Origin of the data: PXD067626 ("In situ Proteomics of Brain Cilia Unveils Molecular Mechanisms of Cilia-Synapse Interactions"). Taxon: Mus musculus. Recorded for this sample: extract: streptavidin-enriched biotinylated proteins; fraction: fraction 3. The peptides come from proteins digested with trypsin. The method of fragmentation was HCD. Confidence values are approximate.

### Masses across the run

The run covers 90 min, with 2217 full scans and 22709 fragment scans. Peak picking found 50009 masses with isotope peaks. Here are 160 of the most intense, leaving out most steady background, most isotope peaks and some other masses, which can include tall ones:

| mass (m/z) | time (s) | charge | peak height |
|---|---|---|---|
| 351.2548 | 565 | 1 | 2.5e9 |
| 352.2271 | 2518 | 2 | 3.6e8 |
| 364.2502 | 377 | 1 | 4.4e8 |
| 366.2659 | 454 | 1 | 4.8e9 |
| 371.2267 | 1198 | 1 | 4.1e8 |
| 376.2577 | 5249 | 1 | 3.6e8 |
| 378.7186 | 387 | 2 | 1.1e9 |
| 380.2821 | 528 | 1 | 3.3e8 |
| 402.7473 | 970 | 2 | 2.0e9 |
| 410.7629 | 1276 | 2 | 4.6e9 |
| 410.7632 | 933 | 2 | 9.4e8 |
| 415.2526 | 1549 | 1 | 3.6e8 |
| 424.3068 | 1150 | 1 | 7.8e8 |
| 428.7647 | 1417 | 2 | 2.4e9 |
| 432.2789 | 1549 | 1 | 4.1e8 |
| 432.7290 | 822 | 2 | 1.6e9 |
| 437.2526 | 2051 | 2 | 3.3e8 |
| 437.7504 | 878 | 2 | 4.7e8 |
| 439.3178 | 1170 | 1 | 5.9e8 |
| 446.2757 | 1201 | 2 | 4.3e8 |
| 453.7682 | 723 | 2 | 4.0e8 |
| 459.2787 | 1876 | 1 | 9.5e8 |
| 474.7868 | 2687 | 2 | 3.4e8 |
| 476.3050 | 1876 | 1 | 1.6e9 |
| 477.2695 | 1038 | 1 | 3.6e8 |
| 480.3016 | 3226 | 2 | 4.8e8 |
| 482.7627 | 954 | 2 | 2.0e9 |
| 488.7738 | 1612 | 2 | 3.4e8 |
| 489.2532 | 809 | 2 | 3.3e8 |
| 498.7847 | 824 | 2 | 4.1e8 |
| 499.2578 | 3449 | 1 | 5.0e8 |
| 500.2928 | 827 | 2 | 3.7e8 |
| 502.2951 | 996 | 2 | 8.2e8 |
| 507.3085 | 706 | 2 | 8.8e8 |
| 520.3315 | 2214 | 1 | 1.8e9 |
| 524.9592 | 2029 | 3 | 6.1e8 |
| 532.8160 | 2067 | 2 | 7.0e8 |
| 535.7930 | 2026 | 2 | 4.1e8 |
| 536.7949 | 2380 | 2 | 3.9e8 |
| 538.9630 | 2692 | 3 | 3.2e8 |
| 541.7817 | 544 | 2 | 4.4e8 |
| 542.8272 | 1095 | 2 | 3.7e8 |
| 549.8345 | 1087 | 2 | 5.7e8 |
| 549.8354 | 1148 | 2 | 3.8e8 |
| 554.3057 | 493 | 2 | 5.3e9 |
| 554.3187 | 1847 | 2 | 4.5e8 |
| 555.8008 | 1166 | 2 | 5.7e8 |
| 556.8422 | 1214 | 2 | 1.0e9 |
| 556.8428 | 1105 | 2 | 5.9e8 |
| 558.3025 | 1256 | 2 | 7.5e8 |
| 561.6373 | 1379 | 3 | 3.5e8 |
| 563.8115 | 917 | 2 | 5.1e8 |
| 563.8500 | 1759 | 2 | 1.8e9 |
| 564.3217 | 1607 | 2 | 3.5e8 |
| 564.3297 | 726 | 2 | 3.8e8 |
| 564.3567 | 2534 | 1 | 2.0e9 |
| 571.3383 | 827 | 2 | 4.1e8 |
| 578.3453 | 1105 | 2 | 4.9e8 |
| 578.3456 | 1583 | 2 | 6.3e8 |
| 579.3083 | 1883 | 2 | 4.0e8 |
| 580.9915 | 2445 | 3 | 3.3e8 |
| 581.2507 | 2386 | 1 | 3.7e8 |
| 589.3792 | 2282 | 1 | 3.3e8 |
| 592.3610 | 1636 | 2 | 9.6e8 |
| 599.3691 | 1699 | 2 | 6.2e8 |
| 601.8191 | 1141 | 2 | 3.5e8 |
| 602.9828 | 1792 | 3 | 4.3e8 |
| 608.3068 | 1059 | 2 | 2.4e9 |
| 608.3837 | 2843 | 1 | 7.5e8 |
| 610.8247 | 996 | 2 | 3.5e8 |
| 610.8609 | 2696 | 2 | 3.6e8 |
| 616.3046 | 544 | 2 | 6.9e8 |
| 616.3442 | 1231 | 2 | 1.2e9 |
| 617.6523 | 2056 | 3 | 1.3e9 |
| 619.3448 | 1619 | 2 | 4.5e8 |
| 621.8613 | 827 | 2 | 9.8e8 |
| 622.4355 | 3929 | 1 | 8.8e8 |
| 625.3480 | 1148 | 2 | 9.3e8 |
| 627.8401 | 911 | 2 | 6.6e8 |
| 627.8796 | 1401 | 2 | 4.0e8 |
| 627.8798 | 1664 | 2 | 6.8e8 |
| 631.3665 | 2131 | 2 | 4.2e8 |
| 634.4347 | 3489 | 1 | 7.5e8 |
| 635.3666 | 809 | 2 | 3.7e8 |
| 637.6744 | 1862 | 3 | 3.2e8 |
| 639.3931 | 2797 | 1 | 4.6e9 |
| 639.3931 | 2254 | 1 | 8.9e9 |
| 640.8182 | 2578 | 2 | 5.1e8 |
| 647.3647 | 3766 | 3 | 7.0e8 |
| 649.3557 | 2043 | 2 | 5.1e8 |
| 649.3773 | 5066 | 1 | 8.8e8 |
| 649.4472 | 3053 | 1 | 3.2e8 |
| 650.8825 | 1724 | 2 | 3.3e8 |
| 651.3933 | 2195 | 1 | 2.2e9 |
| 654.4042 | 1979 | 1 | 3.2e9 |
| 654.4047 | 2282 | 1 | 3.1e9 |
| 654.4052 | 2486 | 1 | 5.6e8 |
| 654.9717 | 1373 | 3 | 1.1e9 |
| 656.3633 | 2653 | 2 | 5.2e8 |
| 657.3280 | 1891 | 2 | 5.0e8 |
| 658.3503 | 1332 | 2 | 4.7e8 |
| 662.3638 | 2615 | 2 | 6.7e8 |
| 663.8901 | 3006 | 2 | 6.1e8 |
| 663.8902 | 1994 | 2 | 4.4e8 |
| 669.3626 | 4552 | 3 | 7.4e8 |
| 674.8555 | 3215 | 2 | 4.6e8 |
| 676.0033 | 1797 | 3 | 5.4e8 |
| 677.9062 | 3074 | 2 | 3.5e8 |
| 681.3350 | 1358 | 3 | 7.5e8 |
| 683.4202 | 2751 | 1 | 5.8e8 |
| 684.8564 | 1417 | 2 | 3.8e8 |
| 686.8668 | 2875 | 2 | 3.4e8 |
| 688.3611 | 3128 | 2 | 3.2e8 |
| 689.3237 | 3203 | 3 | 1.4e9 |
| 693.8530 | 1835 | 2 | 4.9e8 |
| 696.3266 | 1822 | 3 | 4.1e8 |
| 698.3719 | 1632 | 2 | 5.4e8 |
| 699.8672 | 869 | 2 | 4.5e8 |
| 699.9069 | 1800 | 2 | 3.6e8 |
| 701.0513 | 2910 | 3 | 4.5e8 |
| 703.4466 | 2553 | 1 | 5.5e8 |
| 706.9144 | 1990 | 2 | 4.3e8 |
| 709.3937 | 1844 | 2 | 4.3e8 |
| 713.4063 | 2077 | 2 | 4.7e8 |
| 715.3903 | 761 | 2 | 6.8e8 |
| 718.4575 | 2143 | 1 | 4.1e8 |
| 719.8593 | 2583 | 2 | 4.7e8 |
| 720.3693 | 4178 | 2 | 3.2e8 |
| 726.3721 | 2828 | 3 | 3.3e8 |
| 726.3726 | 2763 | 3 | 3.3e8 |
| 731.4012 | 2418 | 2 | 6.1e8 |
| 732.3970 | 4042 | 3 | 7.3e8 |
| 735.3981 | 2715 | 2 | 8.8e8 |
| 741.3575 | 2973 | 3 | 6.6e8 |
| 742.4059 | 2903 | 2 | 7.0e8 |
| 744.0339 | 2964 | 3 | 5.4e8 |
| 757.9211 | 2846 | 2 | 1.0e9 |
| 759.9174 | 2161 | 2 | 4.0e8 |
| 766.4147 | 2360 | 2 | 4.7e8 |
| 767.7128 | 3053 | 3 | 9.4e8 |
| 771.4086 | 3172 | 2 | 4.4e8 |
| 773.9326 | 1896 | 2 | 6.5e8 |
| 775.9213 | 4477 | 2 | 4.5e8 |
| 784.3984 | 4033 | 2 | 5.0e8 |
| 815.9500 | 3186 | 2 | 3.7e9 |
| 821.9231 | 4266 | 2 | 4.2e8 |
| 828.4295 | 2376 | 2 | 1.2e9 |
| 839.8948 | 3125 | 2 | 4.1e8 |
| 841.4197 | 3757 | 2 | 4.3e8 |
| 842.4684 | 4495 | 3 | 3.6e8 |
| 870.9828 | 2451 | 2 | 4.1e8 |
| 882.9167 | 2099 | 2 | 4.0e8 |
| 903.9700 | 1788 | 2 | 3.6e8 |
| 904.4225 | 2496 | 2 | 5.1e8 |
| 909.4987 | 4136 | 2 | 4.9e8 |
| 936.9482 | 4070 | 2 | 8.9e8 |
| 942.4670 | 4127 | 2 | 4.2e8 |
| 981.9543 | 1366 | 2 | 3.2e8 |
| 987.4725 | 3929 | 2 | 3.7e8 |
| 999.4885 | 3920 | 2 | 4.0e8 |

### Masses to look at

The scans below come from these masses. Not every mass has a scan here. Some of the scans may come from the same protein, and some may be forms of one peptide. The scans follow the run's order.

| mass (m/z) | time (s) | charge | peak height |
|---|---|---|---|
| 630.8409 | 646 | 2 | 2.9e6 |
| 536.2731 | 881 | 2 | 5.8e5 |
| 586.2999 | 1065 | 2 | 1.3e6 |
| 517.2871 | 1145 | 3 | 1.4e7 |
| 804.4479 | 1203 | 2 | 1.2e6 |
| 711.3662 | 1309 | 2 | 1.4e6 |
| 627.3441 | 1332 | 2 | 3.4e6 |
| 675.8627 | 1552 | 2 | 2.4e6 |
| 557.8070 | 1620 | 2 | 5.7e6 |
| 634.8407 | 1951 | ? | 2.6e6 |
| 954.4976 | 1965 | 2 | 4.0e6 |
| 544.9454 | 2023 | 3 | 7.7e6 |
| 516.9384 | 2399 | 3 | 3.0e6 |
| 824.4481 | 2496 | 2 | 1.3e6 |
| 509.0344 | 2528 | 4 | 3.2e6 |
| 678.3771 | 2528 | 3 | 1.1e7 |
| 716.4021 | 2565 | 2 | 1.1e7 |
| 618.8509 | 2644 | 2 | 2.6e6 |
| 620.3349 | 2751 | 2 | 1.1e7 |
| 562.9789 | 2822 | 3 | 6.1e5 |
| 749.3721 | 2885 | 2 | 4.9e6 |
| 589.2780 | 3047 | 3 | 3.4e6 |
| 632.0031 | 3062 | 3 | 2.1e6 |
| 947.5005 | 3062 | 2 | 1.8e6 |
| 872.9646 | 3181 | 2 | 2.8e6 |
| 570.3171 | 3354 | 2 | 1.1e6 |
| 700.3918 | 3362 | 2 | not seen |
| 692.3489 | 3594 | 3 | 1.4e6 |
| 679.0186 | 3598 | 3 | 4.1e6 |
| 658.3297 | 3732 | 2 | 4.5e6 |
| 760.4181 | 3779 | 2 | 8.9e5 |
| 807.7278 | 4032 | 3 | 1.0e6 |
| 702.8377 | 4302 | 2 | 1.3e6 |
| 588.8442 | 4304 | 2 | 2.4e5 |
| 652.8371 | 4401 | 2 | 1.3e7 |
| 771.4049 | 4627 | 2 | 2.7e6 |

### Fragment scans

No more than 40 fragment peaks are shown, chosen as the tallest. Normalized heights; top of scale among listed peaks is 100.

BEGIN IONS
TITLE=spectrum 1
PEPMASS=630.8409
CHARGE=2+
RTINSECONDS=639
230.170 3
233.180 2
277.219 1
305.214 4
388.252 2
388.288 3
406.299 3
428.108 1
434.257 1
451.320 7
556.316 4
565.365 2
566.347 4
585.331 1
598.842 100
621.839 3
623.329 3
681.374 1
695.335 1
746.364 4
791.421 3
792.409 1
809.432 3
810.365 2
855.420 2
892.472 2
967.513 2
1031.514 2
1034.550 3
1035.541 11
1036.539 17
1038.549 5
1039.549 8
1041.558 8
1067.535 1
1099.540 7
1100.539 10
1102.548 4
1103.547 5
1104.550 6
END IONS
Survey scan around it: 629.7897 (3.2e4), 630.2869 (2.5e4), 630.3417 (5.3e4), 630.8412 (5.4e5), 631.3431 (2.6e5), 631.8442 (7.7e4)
Fragment assignments: -
Best hit: no peptide assigned

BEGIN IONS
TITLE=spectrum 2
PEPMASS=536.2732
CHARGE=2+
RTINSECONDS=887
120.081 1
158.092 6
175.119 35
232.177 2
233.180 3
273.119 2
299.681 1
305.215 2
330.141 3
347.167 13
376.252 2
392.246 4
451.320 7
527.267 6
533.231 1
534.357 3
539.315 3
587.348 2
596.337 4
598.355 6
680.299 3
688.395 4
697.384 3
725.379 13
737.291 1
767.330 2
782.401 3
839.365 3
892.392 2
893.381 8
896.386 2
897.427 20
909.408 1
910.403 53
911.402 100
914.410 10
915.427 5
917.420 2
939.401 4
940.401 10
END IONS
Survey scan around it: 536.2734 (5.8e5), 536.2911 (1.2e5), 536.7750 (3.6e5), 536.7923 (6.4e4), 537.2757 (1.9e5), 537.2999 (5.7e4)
Fragment assignments: 175.119 = y1; 897.427 = b6; 347.167 = y3; 725.379 = b4; 158.092 = y1-17; 527.267 = precursor-18(2+); 596.337 = b3; 392.246 = b1; 330.141 = y3-17; 539.315 = b2; 680.299 = y6; 782.401 = b5; 697.384 = a4; 273.119 = y2-17; 305.215 = intact tag; 533.231 = y5; 120.081 = F immonium
Best hit: [TMTpro]-SFGEGDR
Posterior probability: 99%
Could also be: none found

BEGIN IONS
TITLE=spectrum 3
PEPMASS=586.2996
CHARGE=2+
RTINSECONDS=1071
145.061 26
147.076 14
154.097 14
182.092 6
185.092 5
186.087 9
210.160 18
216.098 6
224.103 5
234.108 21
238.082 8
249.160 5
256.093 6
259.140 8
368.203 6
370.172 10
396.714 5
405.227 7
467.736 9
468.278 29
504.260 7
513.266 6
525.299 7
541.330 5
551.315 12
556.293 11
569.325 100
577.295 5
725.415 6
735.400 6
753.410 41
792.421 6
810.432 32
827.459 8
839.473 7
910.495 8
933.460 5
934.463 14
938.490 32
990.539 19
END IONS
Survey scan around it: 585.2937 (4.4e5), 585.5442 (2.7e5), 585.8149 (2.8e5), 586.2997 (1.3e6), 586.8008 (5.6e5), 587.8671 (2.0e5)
Fragment assignments: 569.325 = b2; 753.410 = b4; 810.432 = b5; 938.490 = b6; 468.278 = b1; 145.061 = int(SG); 234.108 = y3; 147.076 = y2; 551.315 = b2-18; 370.172 = int(PSGQ); 186.087 = int(GQ); 910.495 = a6; 735.400 = b4-18; 216.098 = y3-18; 725.415 = a4; 792.421 = b5-18; 541.330 = a2; 185.092 = int(PS); 577.295 = precursor-18(2+)
Best hit: [TMTpro]-YTPSGQSGA
Posterior probability: 99%
Could also be: none found

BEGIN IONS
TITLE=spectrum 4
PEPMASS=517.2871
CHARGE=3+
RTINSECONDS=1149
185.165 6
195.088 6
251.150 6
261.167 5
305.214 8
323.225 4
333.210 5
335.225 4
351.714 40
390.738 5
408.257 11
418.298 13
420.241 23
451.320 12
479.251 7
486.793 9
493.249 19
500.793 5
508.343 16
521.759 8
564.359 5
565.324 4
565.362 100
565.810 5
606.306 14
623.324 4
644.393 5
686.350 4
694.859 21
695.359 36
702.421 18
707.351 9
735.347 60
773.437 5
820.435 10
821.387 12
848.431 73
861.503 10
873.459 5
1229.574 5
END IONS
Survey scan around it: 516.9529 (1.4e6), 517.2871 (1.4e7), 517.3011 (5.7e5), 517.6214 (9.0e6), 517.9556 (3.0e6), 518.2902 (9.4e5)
Fragment assignments: 565.362 = y3; 848.431 = b5; 735.347 = b4; 351.714 = y4(2+); 420.241 = b1; 493.249 = b6(2+); 702.421 = y4; 508.343 = y2; 606.306 = b3; 451.320 = y1; 408.257 = y5(2+); 820.435 = a5; 707.351 = a4; 305.214 = intact tag; 521.759 = b7(2+); 195.088 = int(HG); 251.150 = int(LH); 565.810 = y8(2+)
Best hit: [TMTpro]-N[Deamidated]GEELHGGK[TMTpro]
Posterior probability: 99%
Could also be: none found

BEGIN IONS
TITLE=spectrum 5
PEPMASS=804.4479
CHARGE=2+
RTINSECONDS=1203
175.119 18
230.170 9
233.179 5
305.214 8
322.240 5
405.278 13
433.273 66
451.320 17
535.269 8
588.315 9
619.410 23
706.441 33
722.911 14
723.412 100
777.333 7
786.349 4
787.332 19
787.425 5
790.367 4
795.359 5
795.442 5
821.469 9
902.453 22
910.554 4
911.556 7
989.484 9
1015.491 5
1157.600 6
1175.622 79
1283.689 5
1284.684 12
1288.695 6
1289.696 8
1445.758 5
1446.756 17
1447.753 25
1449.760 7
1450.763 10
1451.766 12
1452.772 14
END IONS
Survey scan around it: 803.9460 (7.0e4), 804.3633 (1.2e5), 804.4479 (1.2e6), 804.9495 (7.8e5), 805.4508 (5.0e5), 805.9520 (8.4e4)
Fragment assignments: 1175.622 = y9; 433.273 = b1; 706.441 = y4; 619.410 = y3; 902.453 = b6; 451.320 = y1; 405.278 = a1; 989.484 = b7; 588.315 = y9(2+); 821.469 = y5; 305.214 = intact tag; 795.442 = precursor-18(2+); 787.425 = b5
Best hit: [TMTpro]-QPGAEDSPAK[TMTpro]
Posterior probability: 99%
Could also be: none found

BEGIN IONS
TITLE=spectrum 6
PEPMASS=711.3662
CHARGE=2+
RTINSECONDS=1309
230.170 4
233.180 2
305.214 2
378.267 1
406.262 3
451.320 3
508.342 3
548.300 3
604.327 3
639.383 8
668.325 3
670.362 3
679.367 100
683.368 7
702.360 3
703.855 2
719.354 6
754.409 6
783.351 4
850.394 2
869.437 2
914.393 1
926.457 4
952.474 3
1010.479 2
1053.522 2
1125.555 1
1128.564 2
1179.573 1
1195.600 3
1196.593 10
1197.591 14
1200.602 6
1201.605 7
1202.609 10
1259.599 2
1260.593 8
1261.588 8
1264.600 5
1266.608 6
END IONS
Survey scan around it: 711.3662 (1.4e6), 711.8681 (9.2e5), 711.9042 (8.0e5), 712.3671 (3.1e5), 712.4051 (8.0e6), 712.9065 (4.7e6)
Fragment assignments: 679.367 = precursor-64(2+); 639.383 = y3; 719.354 = b4-64; 754.409 = y4; 783.351 = b4; 508.342 = y2; 702.360 = precursor-18(2+); 604.327 = b3-64; 451.320 = y1; 406.262 = b1; 952.474 = y6-64; 668.325 = b3; 305.214 = intact tag; 850.394 = b5-64; 869.437 = y5; 914.393 = b5; 378.267 = a1
Best hit: [TMTpro]-TM[Oxidation]DDMGK[TMTpro]
Posterior probability: 90%
Could also be: none found

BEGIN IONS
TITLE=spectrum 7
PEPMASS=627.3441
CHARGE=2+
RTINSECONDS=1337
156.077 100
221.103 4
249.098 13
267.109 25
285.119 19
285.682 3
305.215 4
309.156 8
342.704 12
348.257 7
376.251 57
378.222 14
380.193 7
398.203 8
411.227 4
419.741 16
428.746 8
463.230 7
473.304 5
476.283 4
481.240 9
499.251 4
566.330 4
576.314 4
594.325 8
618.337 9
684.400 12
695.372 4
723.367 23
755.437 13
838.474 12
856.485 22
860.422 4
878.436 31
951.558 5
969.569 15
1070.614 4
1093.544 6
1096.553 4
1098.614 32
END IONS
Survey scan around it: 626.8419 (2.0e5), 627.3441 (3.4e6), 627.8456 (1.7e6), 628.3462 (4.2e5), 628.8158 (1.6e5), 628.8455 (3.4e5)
Fragment assignments: 156.077 = y1; 376.251 = b1; 1098.614 = b8; 878.436 = y8; 267.109 = y2-18; 856.485 = b6; 285.119 = y2; 969.569 = b7; 755.437 = b5; 684.400 = b4; 838.474 = b6-18; 481.240 = y4-18; 618.337 = precursor-18(2+); 398.203 = y3; 309.156 = int(PPN); 594.325 = int(PPNATL); 380.193 = y3-18; 348.257 = a1; 473.304 = b2; 951.558 = b7-18; 305.215 = intact tag; 860.422 = y8-18; 499.251 = y4; 1070.614 = a8
Best hit: [TMTpro]-APPNATLEH
Posterior probability: 99%
Could also be: none found

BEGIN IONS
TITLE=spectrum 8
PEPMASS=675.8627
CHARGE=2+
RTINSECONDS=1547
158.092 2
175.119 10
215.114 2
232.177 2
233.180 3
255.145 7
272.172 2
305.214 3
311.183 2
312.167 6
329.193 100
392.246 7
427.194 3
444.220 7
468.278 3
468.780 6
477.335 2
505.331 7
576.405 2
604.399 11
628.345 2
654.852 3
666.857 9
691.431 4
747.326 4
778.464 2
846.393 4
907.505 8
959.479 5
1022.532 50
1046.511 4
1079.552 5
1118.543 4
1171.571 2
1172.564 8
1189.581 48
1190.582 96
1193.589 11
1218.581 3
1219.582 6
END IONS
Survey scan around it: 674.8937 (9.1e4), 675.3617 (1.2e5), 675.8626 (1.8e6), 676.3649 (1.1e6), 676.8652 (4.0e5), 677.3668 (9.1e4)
Fragment assignments: 329.193 = y3; 1022.532 = b7; 604.399 = b3; 175.119 = y1; 666.857 = precursor-18(2+); 907.505 = b6; 444.220 = y4; 505.331 = b2; 392.246 = b1; 255.145 = y2-17; 312.167 = y3-17; 959.479 = y9; 1079.552 = b8; 691.431 = b4; 747.326 = y7; 846.393 = y8; 427.194 = y4-17; 305.214 = intact tag; 272.172 = y2; 158.092 = y1-17; 778.464 = b5; 576.405 = a3; 311.183 = y3-18; 477.335 = a2
Best hit: [TMTpro]-SLVSSEDGPR
Posterior probability: 99%
Could also be: none found

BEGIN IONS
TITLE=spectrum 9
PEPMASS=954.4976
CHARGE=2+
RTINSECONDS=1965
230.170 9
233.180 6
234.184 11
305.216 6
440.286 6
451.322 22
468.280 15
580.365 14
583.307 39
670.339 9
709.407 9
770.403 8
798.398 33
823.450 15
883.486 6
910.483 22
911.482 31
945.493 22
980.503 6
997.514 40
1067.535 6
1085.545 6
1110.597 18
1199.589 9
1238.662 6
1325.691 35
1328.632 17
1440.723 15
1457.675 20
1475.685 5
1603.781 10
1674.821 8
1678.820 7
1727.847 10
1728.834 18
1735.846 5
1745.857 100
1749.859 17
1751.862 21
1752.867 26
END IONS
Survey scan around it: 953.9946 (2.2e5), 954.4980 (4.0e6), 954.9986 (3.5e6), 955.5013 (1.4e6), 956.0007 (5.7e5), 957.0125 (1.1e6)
Fragment assignments: 997.514 = y6; 583.307 = b2; 1325.691 = y9; 798.398 = b4; 911.482 = b5; 910.483 = y5; 451.322 = y1; 945.493 = precursor-18(2+); 1457.675 = b10; 1110.597 = y7; 1328.632 = b9; 468.280 = b1; 1440.723 = y10; 823.450 = y4; 580.365 = y2; 1199.589 = b8; 670.339 = b3; 709.407 = y3; 770.403 = a4; 1085.545 = b7; 980.503 = b6-18; 305.216 = intact tag; 440.286 = a1; 1067.535 = b7-18; 1238.662 = y8; 883.486 = a5
Best hit: [TMTpro]-YDSQLSSNEEK[TMTpro]
Posterior probability: 99%
Could also be: none found

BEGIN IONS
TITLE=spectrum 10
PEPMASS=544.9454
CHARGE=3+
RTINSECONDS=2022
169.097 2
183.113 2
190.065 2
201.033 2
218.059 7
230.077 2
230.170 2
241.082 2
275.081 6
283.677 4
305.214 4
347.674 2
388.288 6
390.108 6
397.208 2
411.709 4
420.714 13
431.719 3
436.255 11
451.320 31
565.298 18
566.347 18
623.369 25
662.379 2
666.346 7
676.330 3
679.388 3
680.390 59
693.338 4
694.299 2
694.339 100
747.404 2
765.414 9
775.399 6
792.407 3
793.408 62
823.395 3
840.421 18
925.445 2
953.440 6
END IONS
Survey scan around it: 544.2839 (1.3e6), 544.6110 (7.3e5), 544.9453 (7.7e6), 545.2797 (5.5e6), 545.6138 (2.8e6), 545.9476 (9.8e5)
Fragment assignments: 694.339 = b3; 793.408 = b4; 680.390 = y4; 451.320 = y1; 623.369 = y3; 840.421 = y5; 565.298 = b2; 566.347 = y2; 420.714 = y5(2+); 436.255 = b1; 765.414 = a4; 666.346 = a3; 218.059 = int(C[Carbamidomethyl]G); 390.108 = int(C[Carbamidomethyl]GGD); 275.081 = int(C[Carbamidomethyl]GG); 775.399 = b4-18; 953.440 = b5; 305.214 = intact tag; 411.709 = y5-18(2+); 283.677 = y2(2+); 823.395 = y5-17; 676.330 = b3-18; 662.379 = y4-18; 230.077 = int(GGD); 925.445 = a5; 190.065 = int(C[Carbamidomethyl]G-28)
Best hit: [TMTpro]-MEEVC[Carbamidomethyl]GGDK[TMTpro]
Posterior probability: 99%
Could also be: none found

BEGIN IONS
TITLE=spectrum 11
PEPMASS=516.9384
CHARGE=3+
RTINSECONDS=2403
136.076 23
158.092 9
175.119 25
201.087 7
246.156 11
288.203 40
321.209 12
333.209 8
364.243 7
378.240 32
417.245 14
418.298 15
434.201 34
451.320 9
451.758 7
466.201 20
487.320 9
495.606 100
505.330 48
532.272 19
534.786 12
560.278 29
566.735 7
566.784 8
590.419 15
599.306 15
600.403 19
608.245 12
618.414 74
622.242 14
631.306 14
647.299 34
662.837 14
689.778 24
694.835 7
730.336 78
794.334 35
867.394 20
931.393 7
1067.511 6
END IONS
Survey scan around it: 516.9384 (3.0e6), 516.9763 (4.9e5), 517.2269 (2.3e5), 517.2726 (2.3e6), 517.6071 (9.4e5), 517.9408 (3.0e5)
Fragment assignments: 495.606 = precursor-64(3+); 730.336 = y6-64; 618.414 = b3; 505.330 = b2; 288.203 = y2; 794.334 = y6; 647.299 = y5; 434.201 = y7-64(2+); 378.240 = b4(2+); 175.119 = y1; 466.201 = y7(2+); 867.394 = y7-64; 600.403 = b3-18; 532.272 = y4; 418.298 = b1; 590.419 = a3; 417.245 = y3; 631.306 = b8(2+); 487.320 = b2-18; 158.092 = y1-17; 566.784 = b7(2+); 931.393 = y7; 451.758 = b5(2+); 1067.511 = y9-64
Best hit: [TMTpro]-LSIHM[Oxidation]DDELR
Posterior probability: 99%
Could also be: none found

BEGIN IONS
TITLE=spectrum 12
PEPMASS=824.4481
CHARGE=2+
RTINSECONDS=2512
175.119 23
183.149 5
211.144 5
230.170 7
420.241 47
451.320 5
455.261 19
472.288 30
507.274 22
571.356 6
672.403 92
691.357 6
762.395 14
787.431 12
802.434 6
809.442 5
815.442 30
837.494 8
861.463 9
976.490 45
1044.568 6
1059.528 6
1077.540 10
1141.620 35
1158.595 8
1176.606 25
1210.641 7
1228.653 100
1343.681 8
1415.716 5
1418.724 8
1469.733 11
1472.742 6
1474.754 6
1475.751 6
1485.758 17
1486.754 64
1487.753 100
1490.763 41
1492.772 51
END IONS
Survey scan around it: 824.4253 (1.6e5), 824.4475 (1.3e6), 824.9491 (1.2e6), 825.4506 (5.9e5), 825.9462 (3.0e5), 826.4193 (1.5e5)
Fragment assignments: 1228.653 = y12; 672.403 = y6; 420.241 = b1; 976.490 = b7; 1141.620 = y11; 472.288 = y4; 815.442 = precursor-18(2+); 1176.606 = b9; 175.119 = y1; 507.274 = b2; 455.261 = y4-17; 762.395 = b5; 787.431 = y7; 1077.540 = b8; 861.463 = b6; 1158.595 = b9-18; 1210.641 = y12-18; 1044.568 = y10; 691.357 = b4; 571.356 = y5; 1059.528 = b8-18; 211.144 = int(PL); 183.149 = int(PL-28)
Best hit: [TMTpro]-DSPSAVDTVPLSR
Posterior probability: 99%
Could also be: none found

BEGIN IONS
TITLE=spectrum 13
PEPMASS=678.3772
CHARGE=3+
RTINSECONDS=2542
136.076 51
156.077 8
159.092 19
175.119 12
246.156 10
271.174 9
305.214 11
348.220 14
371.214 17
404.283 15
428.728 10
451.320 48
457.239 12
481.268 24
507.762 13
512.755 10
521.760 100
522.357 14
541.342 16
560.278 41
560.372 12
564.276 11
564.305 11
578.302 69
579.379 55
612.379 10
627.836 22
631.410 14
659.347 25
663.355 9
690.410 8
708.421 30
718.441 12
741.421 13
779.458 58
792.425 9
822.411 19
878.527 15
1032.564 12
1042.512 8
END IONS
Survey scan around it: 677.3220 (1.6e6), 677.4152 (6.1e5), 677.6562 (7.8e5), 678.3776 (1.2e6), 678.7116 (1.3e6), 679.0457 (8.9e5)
Fragment assignments: 521.760 = b7(2+); 578.302 = b8(2+); 779.458 = y5; 579.379 = y3; 451.320 = y1; 708.421 = y4; 627.836 = b9(2+); 371.214 = b4(2+); 541.342 = b2; 878.527 = y6; 404.283 = b1; 522.357 = y2; 741.421 = b4; 457.239 = b6(2+); 305.214 = intact tag; 512.755 = b7-18(2+); 428.728 = b5(2+); 612.379 = b3; 271.174 = b2(2+); 663.355 = b10(2+); 690.410 = y4-18; 1042.512 = b7
Best hit: [TMTpro]-VHAEN[Deamidated]GELVAEGAK[TMTpro]
Posterior probability: 99%
Could also be: none found

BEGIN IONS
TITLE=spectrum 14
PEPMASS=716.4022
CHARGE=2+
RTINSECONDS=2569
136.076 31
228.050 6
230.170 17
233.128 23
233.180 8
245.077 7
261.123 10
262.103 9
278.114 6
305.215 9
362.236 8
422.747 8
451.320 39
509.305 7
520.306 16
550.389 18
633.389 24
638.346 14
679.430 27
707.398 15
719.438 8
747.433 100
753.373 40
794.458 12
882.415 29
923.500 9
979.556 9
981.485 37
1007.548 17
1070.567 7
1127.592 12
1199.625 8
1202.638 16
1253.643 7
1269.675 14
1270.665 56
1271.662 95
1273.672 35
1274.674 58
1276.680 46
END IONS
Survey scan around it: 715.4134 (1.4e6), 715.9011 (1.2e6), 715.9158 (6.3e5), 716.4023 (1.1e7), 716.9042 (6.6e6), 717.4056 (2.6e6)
Fragment assignments: 753.373 = b4; 451.320 = y1; 981.485 = b6; 882.415 = b5; 679.430 = y3; 550.389 = y2; 707.398 = precursor-18(2+); 638.346 = b3; 794.458 = y4; 305.215 = intact tag; 923.500 = y5; 362.236 = b1; 509.305 = b2; 1070.567 = y6
Best hit: [TMTpro]-GFEDEVK[TMTpro]
Posterior probability: 99%
Could also be: none found

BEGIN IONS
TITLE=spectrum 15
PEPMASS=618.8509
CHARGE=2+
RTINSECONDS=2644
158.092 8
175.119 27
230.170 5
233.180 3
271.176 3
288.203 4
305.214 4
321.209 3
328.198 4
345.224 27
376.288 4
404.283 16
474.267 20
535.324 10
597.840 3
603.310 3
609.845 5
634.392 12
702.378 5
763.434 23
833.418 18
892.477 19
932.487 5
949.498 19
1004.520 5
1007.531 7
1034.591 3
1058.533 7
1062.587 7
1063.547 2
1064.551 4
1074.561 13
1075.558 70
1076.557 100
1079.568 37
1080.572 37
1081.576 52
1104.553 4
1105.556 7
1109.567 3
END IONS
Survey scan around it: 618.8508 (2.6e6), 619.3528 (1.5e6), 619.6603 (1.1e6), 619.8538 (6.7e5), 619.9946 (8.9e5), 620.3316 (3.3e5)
Fragment assignments: 175.119 = y1; 345.224 = y3; 763.434 = b4; 474.267 = y4; 892.477 = b5; 949.498 = b6; 833.418 = y7; 404.283 = b1; 634.392 = b3; 535.324 = b2; 158.092 = y1-17; 1062.587 = b7; 609.845 = precursor-18(2+); 702.378 = y6; 328.198 = y3-17; 288.203 = y2; 376.288 = a1; 305.214 = intact tag; 271.176 = y2-17; 1034.591 = a7; 603.310 = y5
Best hit: [TMTpro]-VMVEEGLR
Posterior probability: 99%
Could also be: none found

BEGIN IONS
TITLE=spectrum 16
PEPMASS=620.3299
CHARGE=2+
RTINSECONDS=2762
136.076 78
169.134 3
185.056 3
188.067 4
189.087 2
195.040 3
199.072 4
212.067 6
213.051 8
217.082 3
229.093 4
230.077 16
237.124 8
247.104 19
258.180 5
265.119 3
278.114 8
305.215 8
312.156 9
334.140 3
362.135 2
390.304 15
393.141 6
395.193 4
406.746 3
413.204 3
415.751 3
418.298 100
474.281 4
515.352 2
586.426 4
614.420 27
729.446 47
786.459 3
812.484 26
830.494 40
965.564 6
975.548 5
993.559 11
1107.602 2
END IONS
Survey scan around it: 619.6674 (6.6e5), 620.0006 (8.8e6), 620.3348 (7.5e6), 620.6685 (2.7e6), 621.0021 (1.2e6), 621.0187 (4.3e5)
Fragment assignments: 418.298 = b1; 136.076 = Y immonium; 729.446 = b4; 830.494 = b5; 614.420 = b3; 812.484 = b5-18; 247.104 = y2; 230.077 = y2-17; 390.304 = a1; 993.559 = b6; 312.156 = int(PVD); 278.114 = int(YN); 237.124 = int(TY-28); 305.215 = intact tag; 393.141 = y3-17; 965.564 = a6; 975.548 = b6-18; 199.072 = int(DT-18); 586.426 = a3; 229.093 = y2-18; 413.204 = int(PVDT); 265.119 = int(TY); 217.082 = int(DT); 189.087 = int(DT-28); 1107.602 = b7; 515.352 = b2
Best hit: [TMTpro]-IPVDTYNN
Posterior probability: 99%
Could also be: none found

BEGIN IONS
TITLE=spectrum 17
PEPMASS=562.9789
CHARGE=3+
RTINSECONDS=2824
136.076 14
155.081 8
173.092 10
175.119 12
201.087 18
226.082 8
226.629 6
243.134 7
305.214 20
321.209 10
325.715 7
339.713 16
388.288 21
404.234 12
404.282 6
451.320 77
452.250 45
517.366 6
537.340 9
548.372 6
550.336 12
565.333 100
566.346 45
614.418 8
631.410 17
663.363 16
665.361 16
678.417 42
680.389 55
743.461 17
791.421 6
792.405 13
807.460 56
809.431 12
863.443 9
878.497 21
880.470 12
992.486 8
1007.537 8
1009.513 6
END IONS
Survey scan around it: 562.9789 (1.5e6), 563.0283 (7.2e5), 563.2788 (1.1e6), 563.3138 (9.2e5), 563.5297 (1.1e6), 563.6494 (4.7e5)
Fragment assignments: 565.333 = b2; 451.320 = y1; 807.460 = b4; 680.389 = y3; 452.250 = b1; 566.346 = y2; 678.417 = b3; 878.497 = b5; 305.214 = intact tag; 201.087 = int(EA); 743.461 = b4-64; 663.363 = y3-17; 792.405 = y4-17; 880.470 = y5; 809.431 = y4; 173.092 = int(EA-28); 863.443 = y5-17; 537.340 = a2; 614.418 = b3-64; 1007.537 = b6; 992.486 = y6-17; 243.134 = int(LE); 791.421 = y4-18; 1009.513 = y6
Best hit: [TMTpro]-M[Oxidation]LLEAENDK[TMTpro]
Posterior probability: 99%
Could also be: none found

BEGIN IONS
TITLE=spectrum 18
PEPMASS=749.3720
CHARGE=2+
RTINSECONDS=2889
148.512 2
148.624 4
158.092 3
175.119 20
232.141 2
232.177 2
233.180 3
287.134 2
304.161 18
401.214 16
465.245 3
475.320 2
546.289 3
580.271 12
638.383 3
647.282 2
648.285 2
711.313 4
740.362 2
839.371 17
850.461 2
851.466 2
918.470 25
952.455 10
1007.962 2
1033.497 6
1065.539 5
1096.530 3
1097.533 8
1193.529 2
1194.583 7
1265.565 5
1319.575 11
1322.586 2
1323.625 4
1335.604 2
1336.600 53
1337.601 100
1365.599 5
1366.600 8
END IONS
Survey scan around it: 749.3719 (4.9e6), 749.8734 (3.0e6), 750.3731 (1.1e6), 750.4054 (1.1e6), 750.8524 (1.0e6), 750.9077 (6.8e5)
Fragment assignments: 918.470 = y7; 175.119 = y1; 304.161 = y2; 839.371 = b4; 580.271 = b2; 952.455 = b5; 1194.583 = b7; 1033.497 = y8; 1065.539 = b6; 1323.625 = b8; 711.313 = b3; 158.092 = y1-17; 546.289 = y4; 465.245 = b1; 740.362 = precursor-18(2+); 287.134 = y2-17
Best hit: [TMTpro]-C[Carbamidomethyl]DMQILEER
Posterior probability: 99%
Could also be: none found

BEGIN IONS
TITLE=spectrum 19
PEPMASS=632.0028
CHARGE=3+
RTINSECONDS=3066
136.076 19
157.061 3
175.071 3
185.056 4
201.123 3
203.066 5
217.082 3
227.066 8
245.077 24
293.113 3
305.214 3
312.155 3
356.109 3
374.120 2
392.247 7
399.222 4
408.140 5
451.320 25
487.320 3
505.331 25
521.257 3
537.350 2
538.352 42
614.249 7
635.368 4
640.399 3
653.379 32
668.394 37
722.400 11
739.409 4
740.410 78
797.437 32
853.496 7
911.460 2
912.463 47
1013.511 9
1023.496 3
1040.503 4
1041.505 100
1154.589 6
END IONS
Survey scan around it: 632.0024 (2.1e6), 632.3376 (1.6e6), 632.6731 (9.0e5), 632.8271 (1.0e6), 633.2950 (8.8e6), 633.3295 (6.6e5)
Fragment assignments: 1041.505 = b6; 740.410 = y4; 912.463 = b5; 538.352 = y2; 668.394 = b3; 797.437 = b4; 653.379 = y3; 505.331 = b2; 451.320 = y1; 245.077 = int(ED); 136.076 = Y immonium; 722.400 = y4-18; 1013.511 = a6; 227.066 = int(ED-18); 392.247 = b1; 853.496 = y5; 1154.589 = b7; 203.066 = int(SD); 408.140 = int(YED); 635.368 = y3-18; 185.056 = int(SD-18); 201.123 = int(IS); 305.214 = intact tag; 640.399 = a3; 175.071 = int(SD-28); 356.109 = int(EDE-18); 217.082 = int(ED-28); 293.113 = int(YE); 487.320 = b2-18; 1023.496 = b6-18; 374.120 = int(EDE)
Best hit: [TMTpro]-SLYEDEISDSK[TMTpro]
Posterior probability: 99%
Could also be: none found

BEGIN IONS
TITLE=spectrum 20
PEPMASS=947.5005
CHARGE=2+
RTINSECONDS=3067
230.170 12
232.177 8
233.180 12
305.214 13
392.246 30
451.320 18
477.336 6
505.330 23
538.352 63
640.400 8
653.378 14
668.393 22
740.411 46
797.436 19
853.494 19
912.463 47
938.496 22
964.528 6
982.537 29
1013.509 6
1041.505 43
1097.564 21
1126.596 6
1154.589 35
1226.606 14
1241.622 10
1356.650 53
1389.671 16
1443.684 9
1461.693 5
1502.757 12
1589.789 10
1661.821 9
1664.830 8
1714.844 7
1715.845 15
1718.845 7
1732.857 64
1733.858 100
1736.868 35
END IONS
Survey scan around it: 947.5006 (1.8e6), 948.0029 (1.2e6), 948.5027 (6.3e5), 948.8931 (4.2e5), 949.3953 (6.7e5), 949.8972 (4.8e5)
Same neutral mass as scan 19, in a different charge state and at about the same time. Shared peaks include that scan's b5, b6, b7, y1, y2, y3, y4 and y5.
Fragment assignments: 538.352 = y2; 1356.650 = b9; 912.463 = b5; 740.411 = y4; 1041.505 = b6; 1154.589 = b7; 392.246 = b1; 982.537 = y6; 505.330 = b2; 938.496 = precursor-18(2+); 668.393 = b3; 1097.564 = y7; 797.436 = b4; 853.494 = y5; 451.320 = y1; 1389.671 = y9; 1226.606 = y8; 653.378 = y3; 305.214 = intact tag; 1502.757 = y10; 1241.622 = b8; 1443.684 = b10; 640.400 = a3; 964.528 = y6-18; 477.336 = a2; 1013.509 = a6; 1126.596 = a7
Best hit: [TMTpro]-SLYEDEISDSK[TMTpro]
Posterior probability: 99%
Could also be: none found

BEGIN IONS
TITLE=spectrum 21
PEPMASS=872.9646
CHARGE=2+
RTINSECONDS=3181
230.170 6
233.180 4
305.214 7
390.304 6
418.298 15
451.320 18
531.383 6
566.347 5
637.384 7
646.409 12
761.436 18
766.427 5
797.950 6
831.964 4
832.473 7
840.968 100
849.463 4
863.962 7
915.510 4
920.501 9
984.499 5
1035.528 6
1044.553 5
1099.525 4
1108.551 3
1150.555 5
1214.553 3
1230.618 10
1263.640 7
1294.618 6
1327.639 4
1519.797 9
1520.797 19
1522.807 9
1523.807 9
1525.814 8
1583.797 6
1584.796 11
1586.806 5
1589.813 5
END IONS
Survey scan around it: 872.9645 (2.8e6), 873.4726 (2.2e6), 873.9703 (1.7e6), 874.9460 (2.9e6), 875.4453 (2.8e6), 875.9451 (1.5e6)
Fragment assignments: 840.968 = precursor-64(2+); 451.320 = y1; 761.436 = b4; 418.298 = b1; 646.409 = b3; 1230.618 = b9-64; 920.501 = y6-64; 637.384 = y3; 305.214 = intact tag; 832.473 = b5; 863.962 = precursor-18(2+); 1263.640 = y9-64; 531.383 = b2; 1035.528 = y7-64; 1294.618 = b9; 390.304 = a1; 566.347 = y2; 766.427 = y4; 984.499 = y6; 1150.555 = y8-64; 1044.553 = b7-64; 1099.525 = y7; 1327.639 = y9; 849.463 = y5-64; 915.510 = b6-64; 1108.551 = b7; 1214.553 = y8
Best hit: [TMTpro]-LLDDAM[Oxidation]EADK[TMTpro]
Posterior probability: 99%
Could also be: none found

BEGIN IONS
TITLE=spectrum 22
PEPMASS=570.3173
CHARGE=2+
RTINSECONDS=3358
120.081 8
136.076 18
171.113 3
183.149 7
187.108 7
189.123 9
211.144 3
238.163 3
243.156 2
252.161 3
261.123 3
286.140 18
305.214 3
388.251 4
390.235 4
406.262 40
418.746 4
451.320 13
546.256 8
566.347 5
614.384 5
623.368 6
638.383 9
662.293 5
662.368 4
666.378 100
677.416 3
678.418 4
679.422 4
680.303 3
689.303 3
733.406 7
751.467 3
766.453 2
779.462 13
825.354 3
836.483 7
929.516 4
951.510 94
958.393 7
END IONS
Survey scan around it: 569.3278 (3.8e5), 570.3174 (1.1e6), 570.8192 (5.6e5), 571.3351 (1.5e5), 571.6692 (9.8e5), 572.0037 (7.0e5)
Fragment assignments: 666.378 = b3; 951.510 = b6; 406.262 = b1; 286.140 = y3-18; 136.076 = Y immonium; 779.462 = b4; 189.123 = y2; 638.383 = a3; 546.256 = int(PYLGD); 836.483 = b5; 305.214 = intact tag; 751.467 = a4; 171.113 = y2-18; 261.123 = int(PY)
Best hit: [TMTpro]-TPYLGDVA
Posterior probability: 99%
Could also be: none found

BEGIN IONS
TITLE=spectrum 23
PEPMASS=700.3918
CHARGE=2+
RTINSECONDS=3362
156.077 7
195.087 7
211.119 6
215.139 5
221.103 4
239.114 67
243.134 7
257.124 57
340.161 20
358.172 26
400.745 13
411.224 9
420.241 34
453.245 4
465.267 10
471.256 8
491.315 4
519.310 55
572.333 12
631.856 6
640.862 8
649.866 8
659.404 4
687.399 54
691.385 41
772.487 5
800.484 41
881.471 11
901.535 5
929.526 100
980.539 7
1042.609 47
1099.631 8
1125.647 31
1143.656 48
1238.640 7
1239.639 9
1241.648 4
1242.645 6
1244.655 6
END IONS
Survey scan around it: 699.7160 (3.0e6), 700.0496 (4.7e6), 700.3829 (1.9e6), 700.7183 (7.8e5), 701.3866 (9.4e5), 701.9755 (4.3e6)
Fragment assignments: 929.526 = b6; 239.114 = y2-18; 257.124 = y2; 519.310 = b2; 687.399 = b4; 1143.656 = b8; 1042.609 = b7; 691.385 = precursor-18(2+); 800.484 = b5; 420.241 = b1; 1125.647 = b8-18; 358.172 = y3; 340.161 = y3-18; 881.471 = y8; 411.224 = int(PALE); 471.256 = y4; 640.862 = b9(2+); 980.539 = y9; 243.134 = int(LE); 631.856 = b9-18(2+); 215.139 = int(IT); 901.535 = a6; 772.487 = a5; 659.404 = a4; 491.315 = a2; 453.245 = y4-18
Best hit: [TMTpro]-DVPALEITHT
Posterior probability: 99%
Could also be: none found

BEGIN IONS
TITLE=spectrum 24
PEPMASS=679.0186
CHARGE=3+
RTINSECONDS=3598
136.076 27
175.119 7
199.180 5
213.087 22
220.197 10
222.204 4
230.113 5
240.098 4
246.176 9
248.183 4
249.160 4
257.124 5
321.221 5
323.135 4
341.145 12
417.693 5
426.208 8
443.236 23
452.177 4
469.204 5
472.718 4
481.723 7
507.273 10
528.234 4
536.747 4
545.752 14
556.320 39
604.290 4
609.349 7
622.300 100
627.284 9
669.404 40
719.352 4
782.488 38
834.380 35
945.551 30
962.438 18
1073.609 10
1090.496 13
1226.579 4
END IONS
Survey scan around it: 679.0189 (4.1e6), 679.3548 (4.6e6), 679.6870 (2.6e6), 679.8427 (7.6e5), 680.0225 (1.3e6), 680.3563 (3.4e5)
Fragment assignments: 622.300 = b3; 669.404 = y6; 556.320 = y5; 782.488 = y7; 834.380 = b5; 945.551 = y8; 136.076 = Y immonium; 443.236 = y4; 213.087 = int(DP); 962.438 = b6; 1090.496 = b7; 341.145 = int(PDQ); 507.273 = b2; 1073.609 = y9; 426.208 = y4-17; 175.119 = y1; 257.124 = int(QQ); 469.204 = int(PDQQ); 604.290 = b3-18; 719.352 = b4
Best hit: [TMTpro]-SDDPDQQYLILNT[Dehydrated]AR
Posterior probability: 85%
Could also be: something else, probability 15%

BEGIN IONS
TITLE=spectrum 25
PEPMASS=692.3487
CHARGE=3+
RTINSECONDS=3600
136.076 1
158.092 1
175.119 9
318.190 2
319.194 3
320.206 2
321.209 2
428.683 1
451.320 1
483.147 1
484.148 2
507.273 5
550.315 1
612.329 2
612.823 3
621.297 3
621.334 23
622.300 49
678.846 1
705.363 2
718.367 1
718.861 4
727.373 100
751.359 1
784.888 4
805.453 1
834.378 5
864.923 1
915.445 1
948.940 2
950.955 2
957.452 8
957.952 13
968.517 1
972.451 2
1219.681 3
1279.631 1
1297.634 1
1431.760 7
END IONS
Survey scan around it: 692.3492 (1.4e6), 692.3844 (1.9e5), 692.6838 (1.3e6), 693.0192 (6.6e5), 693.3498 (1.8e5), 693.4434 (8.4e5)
Fragment assignments: 727.373 = y12(2+); 622.300 = b3; 175.119 = y1; 507.273 = b2; 784.888 = y13(2+); 718.861 = y12-17(2+); 1219.681 = y10; 136.076 = Y immonium; 678.846 = y11(2+); 718.367 = y12-18(2+); 158.092 = y1-17
Best hit: [TMTpro]-SDDPDQQYLILNTAR with a sodium ion in place of a proton (+21.982 Da) (unlocalised)
Posterior probability: 40%
Could also be: something else, probability 60%

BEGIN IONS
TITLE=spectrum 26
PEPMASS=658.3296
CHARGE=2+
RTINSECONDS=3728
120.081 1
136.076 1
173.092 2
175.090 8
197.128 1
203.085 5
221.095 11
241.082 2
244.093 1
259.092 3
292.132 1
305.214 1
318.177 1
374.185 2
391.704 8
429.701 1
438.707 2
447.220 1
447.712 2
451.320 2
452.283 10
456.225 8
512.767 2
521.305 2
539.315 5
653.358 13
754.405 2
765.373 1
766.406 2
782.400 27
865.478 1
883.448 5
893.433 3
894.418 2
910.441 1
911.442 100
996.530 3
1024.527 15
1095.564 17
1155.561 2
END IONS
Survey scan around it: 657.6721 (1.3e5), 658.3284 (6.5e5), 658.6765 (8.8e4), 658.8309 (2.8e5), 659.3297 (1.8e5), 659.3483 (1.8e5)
Fragment assignments: 911.442 = b5; 782.400 = b4; 1095.564 = b7; 1024.527 = b6; 653.358 = b3; 221.095 = y2; 452.283 = b1; 883.448 = a5; 539.315 = b2; 203.085 = y2-18; 996.530 = a6; 893.433 = b5-18; 259.092 = int(EE); 241.082 = int(EE-18); 894.418 = b5-17; 754.405 = a4; 521.305 = b2-18; 305.214 = intact tag; 765.373 = b4-17; 292.132 = y3; 244.093 = int(NE); 120.081 = F immonium
Best hit: [TMTpro]-FSNEEIAMA
Posterior probability: 99%
Could also be: none found

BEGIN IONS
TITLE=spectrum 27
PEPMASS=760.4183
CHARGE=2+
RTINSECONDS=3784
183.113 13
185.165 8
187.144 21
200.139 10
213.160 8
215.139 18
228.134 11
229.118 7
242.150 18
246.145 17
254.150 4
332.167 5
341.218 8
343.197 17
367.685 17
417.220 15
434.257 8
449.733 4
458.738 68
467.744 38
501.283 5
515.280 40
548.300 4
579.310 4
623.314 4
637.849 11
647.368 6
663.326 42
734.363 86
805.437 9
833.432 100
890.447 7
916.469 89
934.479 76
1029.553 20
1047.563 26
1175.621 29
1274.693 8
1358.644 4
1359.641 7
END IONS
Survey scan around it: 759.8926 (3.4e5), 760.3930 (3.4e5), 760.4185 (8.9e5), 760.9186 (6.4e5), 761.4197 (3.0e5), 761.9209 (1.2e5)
Fragment assignments: 833.432 = b5; 916.469 = b6-18; 734.363 = b4; 934.479 = b6; 663.326 = b3; 1175.621 = b8; 1047.563 = b7; 187.144 = int(TI-28); 1029.553 = b7-18; 215.139 = int(TI); 242.150 = int(IQ); 246.145 = y2; 343.197 = int(TIQ); 228.134 = y2-18; 805.437 = a5; 185.165 = int(VL-28); 213.160 = int(VL); 434.257 = b1; 341.218 = int(IQV); 1274.693 = b9; 229.118 = y2-17; 548.300 = b2
Best hit: [TMTpro]-ENDAVTIQVLN
Posterior probability: 99%
Could also be: none found

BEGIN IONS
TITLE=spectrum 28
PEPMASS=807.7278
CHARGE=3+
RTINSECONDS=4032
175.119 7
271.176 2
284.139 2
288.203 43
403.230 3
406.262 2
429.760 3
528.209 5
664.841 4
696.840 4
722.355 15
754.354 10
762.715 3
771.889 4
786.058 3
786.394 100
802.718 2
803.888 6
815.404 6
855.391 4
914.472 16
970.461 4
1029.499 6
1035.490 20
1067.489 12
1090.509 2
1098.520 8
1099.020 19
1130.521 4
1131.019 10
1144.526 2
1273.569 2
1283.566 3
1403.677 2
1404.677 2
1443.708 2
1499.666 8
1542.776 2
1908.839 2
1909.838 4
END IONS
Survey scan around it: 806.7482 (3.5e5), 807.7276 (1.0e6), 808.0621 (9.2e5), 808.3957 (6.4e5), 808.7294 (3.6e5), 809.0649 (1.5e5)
Fragment assignments: 786.394 = precursor-64(3+); 288.203 = y2; 914.472 = y7; 1067.489 = b15(2+); 754.354 = b10(2+); 1499.666 = y12; 175.119 = y1; 1029.499 = y8; 815.404 = y6; 803.888 = b11(2+); 528.209 = int(PWED); 696.840 = b9(2+); 403.230 = y3; 1273.569 = y10; 1144.526 = y9; 271.176 = y2-17; 1542.776 = b11-64; 1443.708 = b10-64
Best hit: [TMTpro]-SM[Oxidation]NLRPEEDDVPWEDLR
Posterior probability: 99%
Could also be: none found

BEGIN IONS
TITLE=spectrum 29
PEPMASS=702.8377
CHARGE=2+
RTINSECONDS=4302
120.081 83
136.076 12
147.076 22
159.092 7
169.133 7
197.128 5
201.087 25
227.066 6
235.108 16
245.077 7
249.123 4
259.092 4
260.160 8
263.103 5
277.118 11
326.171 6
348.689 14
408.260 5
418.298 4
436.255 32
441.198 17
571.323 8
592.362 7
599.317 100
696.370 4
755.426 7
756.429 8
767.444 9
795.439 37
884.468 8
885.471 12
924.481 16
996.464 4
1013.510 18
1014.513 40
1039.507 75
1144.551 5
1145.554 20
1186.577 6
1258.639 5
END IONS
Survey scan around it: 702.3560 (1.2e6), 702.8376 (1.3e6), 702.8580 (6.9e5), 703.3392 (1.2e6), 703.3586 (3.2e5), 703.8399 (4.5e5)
Fragment assignments: 599.317 = b2; 120.081 = F immonium; 1039.507 = b6; 795.439 = b4; 436.255 = b1; 201.087 = y2-18; 441.198 = int(PVED); 924.481 = b5; 235.108 = int(DF-28); 136.076 = Y immonium; 277.118 = int(FE); 767.444 = a4; 571.323 = a2; 245.077 = int(ED); 169.133 = int(PV-28); 227.066 = int(ED-18); 326.171 = int(PVE); 1186.577 = b7; 263.103 = int(DF); 408.260 = a1; 197.128 = int(PV); 249.123 = int(FE-28); 696.370 = b3
Best hit: [TMTpro]-MYPVEDFEA
Posterior probability: 99%
Could also be: none found

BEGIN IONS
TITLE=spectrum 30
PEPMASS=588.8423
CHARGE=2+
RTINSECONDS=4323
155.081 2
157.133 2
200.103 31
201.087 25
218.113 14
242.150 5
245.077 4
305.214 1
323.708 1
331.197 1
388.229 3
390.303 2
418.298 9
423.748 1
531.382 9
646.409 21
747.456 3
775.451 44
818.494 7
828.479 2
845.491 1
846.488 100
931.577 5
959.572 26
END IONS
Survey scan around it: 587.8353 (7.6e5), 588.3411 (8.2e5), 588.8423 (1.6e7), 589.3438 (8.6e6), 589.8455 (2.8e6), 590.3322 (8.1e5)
Fragment assignments: 846.488 = b5; 775.451 = b4; 200.103 = y2-18; 959.572 = b6; 201.087 = y2-17; 646.409 = b3; 218.113 = y2; 531.382 = b2; 418.298 = b1; 818.494 = a5; 931.577 = a6; 242.150 = int(IQ); 245.077 = int(DE); 747.456 = a4; 828.479 = b5-18; 390.303 = a1; 331.197 = y3; 305.214 = intact tag
Best hit: [TMTpro]-LLDEAIQA
Posterior probability: 99%
Could also be: none found

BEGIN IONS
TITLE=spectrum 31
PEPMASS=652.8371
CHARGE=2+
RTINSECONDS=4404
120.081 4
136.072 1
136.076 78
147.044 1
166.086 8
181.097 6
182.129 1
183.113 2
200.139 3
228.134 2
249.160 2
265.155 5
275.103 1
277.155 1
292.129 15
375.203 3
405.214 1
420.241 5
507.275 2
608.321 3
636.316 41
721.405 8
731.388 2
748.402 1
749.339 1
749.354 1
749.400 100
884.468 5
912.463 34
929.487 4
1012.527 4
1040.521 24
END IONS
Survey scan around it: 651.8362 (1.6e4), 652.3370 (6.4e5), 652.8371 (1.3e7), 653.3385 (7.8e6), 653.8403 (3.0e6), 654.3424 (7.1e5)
Fragment assignments: 749.400 = b4; 136.076 = Y immonium; 636.316 = b3; 912.463 = b5; 1040.521 = b6; 292.129 = int(YQ); 166.086 = y1; 721.405 = a4; 265.155 = y2; 884.468 = a5; 420.241 = b1; 120.081 = F immonium; 1012.527 = a6; 200.139 = int(QV-28); 608.321 = a3; 375.203 = y3-18; 731.388 = b4-18; 228.134 = int(QV); 249.160 = int(LY-28); 507.275 = b2; 277.155 = int(LY); 405.214 = int(LYQ)
Best hit: [TMTpro]-DSELYQVF
Posterior probability: 99%
Could also be: none found

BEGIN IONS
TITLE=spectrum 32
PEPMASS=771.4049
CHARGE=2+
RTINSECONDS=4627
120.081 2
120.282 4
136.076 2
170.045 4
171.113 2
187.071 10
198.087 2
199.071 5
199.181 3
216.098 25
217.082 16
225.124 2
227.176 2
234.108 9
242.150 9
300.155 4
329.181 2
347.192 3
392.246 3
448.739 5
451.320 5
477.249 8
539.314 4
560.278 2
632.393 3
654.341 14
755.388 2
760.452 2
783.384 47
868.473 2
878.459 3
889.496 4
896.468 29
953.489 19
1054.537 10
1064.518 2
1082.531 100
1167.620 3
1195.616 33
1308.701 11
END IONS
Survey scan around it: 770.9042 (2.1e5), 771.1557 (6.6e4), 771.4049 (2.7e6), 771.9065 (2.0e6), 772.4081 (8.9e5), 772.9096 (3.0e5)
Fragment assignments: 1082.531 = b7; 783.384 = b4; 1195.616 = b8; 896.468 = b5; 216.098 = y2-18; 953.489 = b6; 217.082 = y2-17; 654.341 = b3; 1308.701 = b9; 187.071 = int(GE); 1054.537 = a7; 242.150 = int(IQ); 234.108 = y2; 539.314 = b2; 300.155 = int(ELG); 1167.620 = a8; 392.246 = b1; 347.192 = y3; 199.181 = int(II-28); 878.459 = b5-18; 329.181 = y3-18; 868.473 = a5; 120.081 = F immonium; 227.176 = int(II); 755.388 = a4; 171.113 = int(LG); 1064.518 = b7-18
Best hit: [TMTpro]-SFDELGEIIQS
Posterior probability: 99%
Could also be: none found

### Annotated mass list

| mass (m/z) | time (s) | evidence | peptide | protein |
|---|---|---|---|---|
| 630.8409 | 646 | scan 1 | unknown | - |
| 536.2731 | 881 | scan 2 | [TMTpro]-SFGEGDR | Fry |
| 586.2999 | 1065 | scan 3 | [TMTpro]-YTPSGQSGA | Aldoa |
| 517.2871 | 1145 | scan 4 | [TMTpro]-N[Deamidated]GEELHGGK[TMTpro] | Vps35 |
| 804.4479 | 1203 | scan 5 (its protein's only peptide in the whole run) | [TMTpro]-QPGAEDSPAK[TMTpro] | Sgpp1 (rests on one peptide) |
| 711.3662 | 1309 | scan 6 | [TMTpro]-TM[Oxidation]DDMGK[TMTpro] | Maoa |
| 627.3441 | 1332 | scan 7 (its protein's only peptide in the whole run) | [TMTpro]-APPNATLEH | Cers2 (rests on one peptide) |
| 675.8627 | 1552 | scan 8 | [TMTpro]-SLVSSEDGPR | Fry |
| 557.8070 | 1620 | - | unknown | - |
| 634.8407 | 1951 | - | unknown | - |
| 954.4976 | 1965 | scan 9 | [TMTpro]-YDSQLSSNEEK[TMTpro] | Slc39a6 |
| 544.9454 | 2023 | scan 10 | [TMTpro]-MEEVC[Carbamidomethyl]GGDK[TMTpro] | Atl1 |
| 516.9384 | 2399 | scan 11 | [TMTpro]-LSIHM[Oxidation]DDELR | Fry |
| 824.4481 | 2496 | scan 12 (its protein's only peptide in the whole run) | [TMTpro]-DSPSAVDTVPLSR | Gdpgp1 (rests on one peptide) |
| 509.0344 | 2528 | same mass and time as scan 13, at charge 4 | [TMTpro]-VHAEN[Deamidated]GELVAEGAK[TMTpro] | Dpysl5 |
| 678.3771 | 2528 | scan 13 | [TMTpro]-VHAEN[Deamidated]GELVAEGAK[TMTpro] | Dpysl5 |
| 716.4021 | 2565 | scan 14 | [TMTpro]-GFEDEVK[TMTpro] | Bzw1 |
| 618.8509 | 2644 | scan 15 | [TMTpro]-VMVEEGLR | Abhd16a |
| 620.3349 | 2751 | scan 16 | [TMTpro]-IPVDTYNN | Vps35 |
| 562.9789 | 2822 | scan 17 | [TMTpro]-M[Oxidation]LLEAENDK[TMTpro] | Fry |
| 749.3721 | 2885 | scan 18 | [TMTpro]-C[Carbamidomethyl]DMQILEER | Fry |
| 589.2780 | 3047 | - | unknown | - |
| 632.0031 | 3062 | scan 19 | [TMTpro]-SLYEDEISDSK[TMTpro] | Vps35 |
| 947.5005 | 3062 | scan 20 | [TMTpro]-SLYEDEISDSK[TMTpro] | Vps35 |
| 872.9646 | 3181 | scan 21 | [TMTpro]-LLDDAM[Oxidation]EADK[TMTpro] | Glod4 |
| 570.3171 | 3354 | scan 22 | [TMTpro]-TPYLGDVA | Dpysl5 |
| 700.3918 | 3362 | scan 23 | [TMTpro]-DVPALEITHT | Maoa |
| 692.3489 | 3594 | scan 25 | [TMTpro]-SDDPDQQYLILNTAR and a sodium ion in place of a proton (+21.982 Da), position not fixed by the fragments (only a guess) | Vps35, if the peptide is right |
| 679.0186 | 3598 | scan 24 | [TMTpro]-SDDPDQQYLILNT[Dehydrated]AR | Vps35 |
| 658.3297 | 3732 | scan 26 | [TMTpro]-FSNEEIAMA | Aldoa |
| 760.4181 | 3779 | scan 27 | [TMTpro]-ENDAVTIQVLN | Vps35 |
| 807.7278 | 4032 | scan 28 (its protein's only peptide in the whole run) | [TMTpro]-SM[Oxidation]NLRPEEDDVPWEDLR | Naa25 (rests on one peptide) |
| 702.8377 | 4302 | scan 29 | [TMTpro]-MYPVEDFEA | Fry |
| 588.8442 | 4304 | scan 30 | [TMTpro]-LLDEAIQA | Vps35 |
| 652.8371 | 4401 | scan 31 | [TMTpro]-DSELYQVF | Dpysl5 |
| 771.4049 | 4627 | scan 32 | [TMTpro]-SFDELGEIIQS | Acly |

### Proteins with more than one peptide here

- Scans 2, 8, 11, 17, 18 and 29: 6 peptides of Protein furry homolog (Fry, E9Q8I9). These scans cover residues 281-289, 632-641, 1074-1082, 2440-2449, 2502-2510 and 2656-2662 of its 3020 residues.
- Scans 3 and 26: 2 peptides of Fructose-bisphosphate aldolase A (Aldoa, P05064). These scans cover residues 244-252 and 343-351 of its 364 residues.
- Scans 4, 16, 19, 20, 24, 27 and 30: 6 peptides of Vacuolar protein sorting-associated protein 35 (Vps35, Q9EQH3). These scans cover residues 15-22, 404-411, 500-514, 612-622, 686-694 and 734-744 of its 796 residues. Scan 25 may belong here too.
- Scans 6 and 23: 2 peptides of Amine oxidase [flavin-containing] A (Maoa, Q64133). These scans cover residues 130-136 and 480-489 of its 526 residues.
- Scans 13, 22 and 31: 3 peptides of Dihydropyrimidinase-related protein 5 (Dpysl5, Q9EQF6). These scans cover residues 171-178, 190-203 and 490-497 of its 564 residues.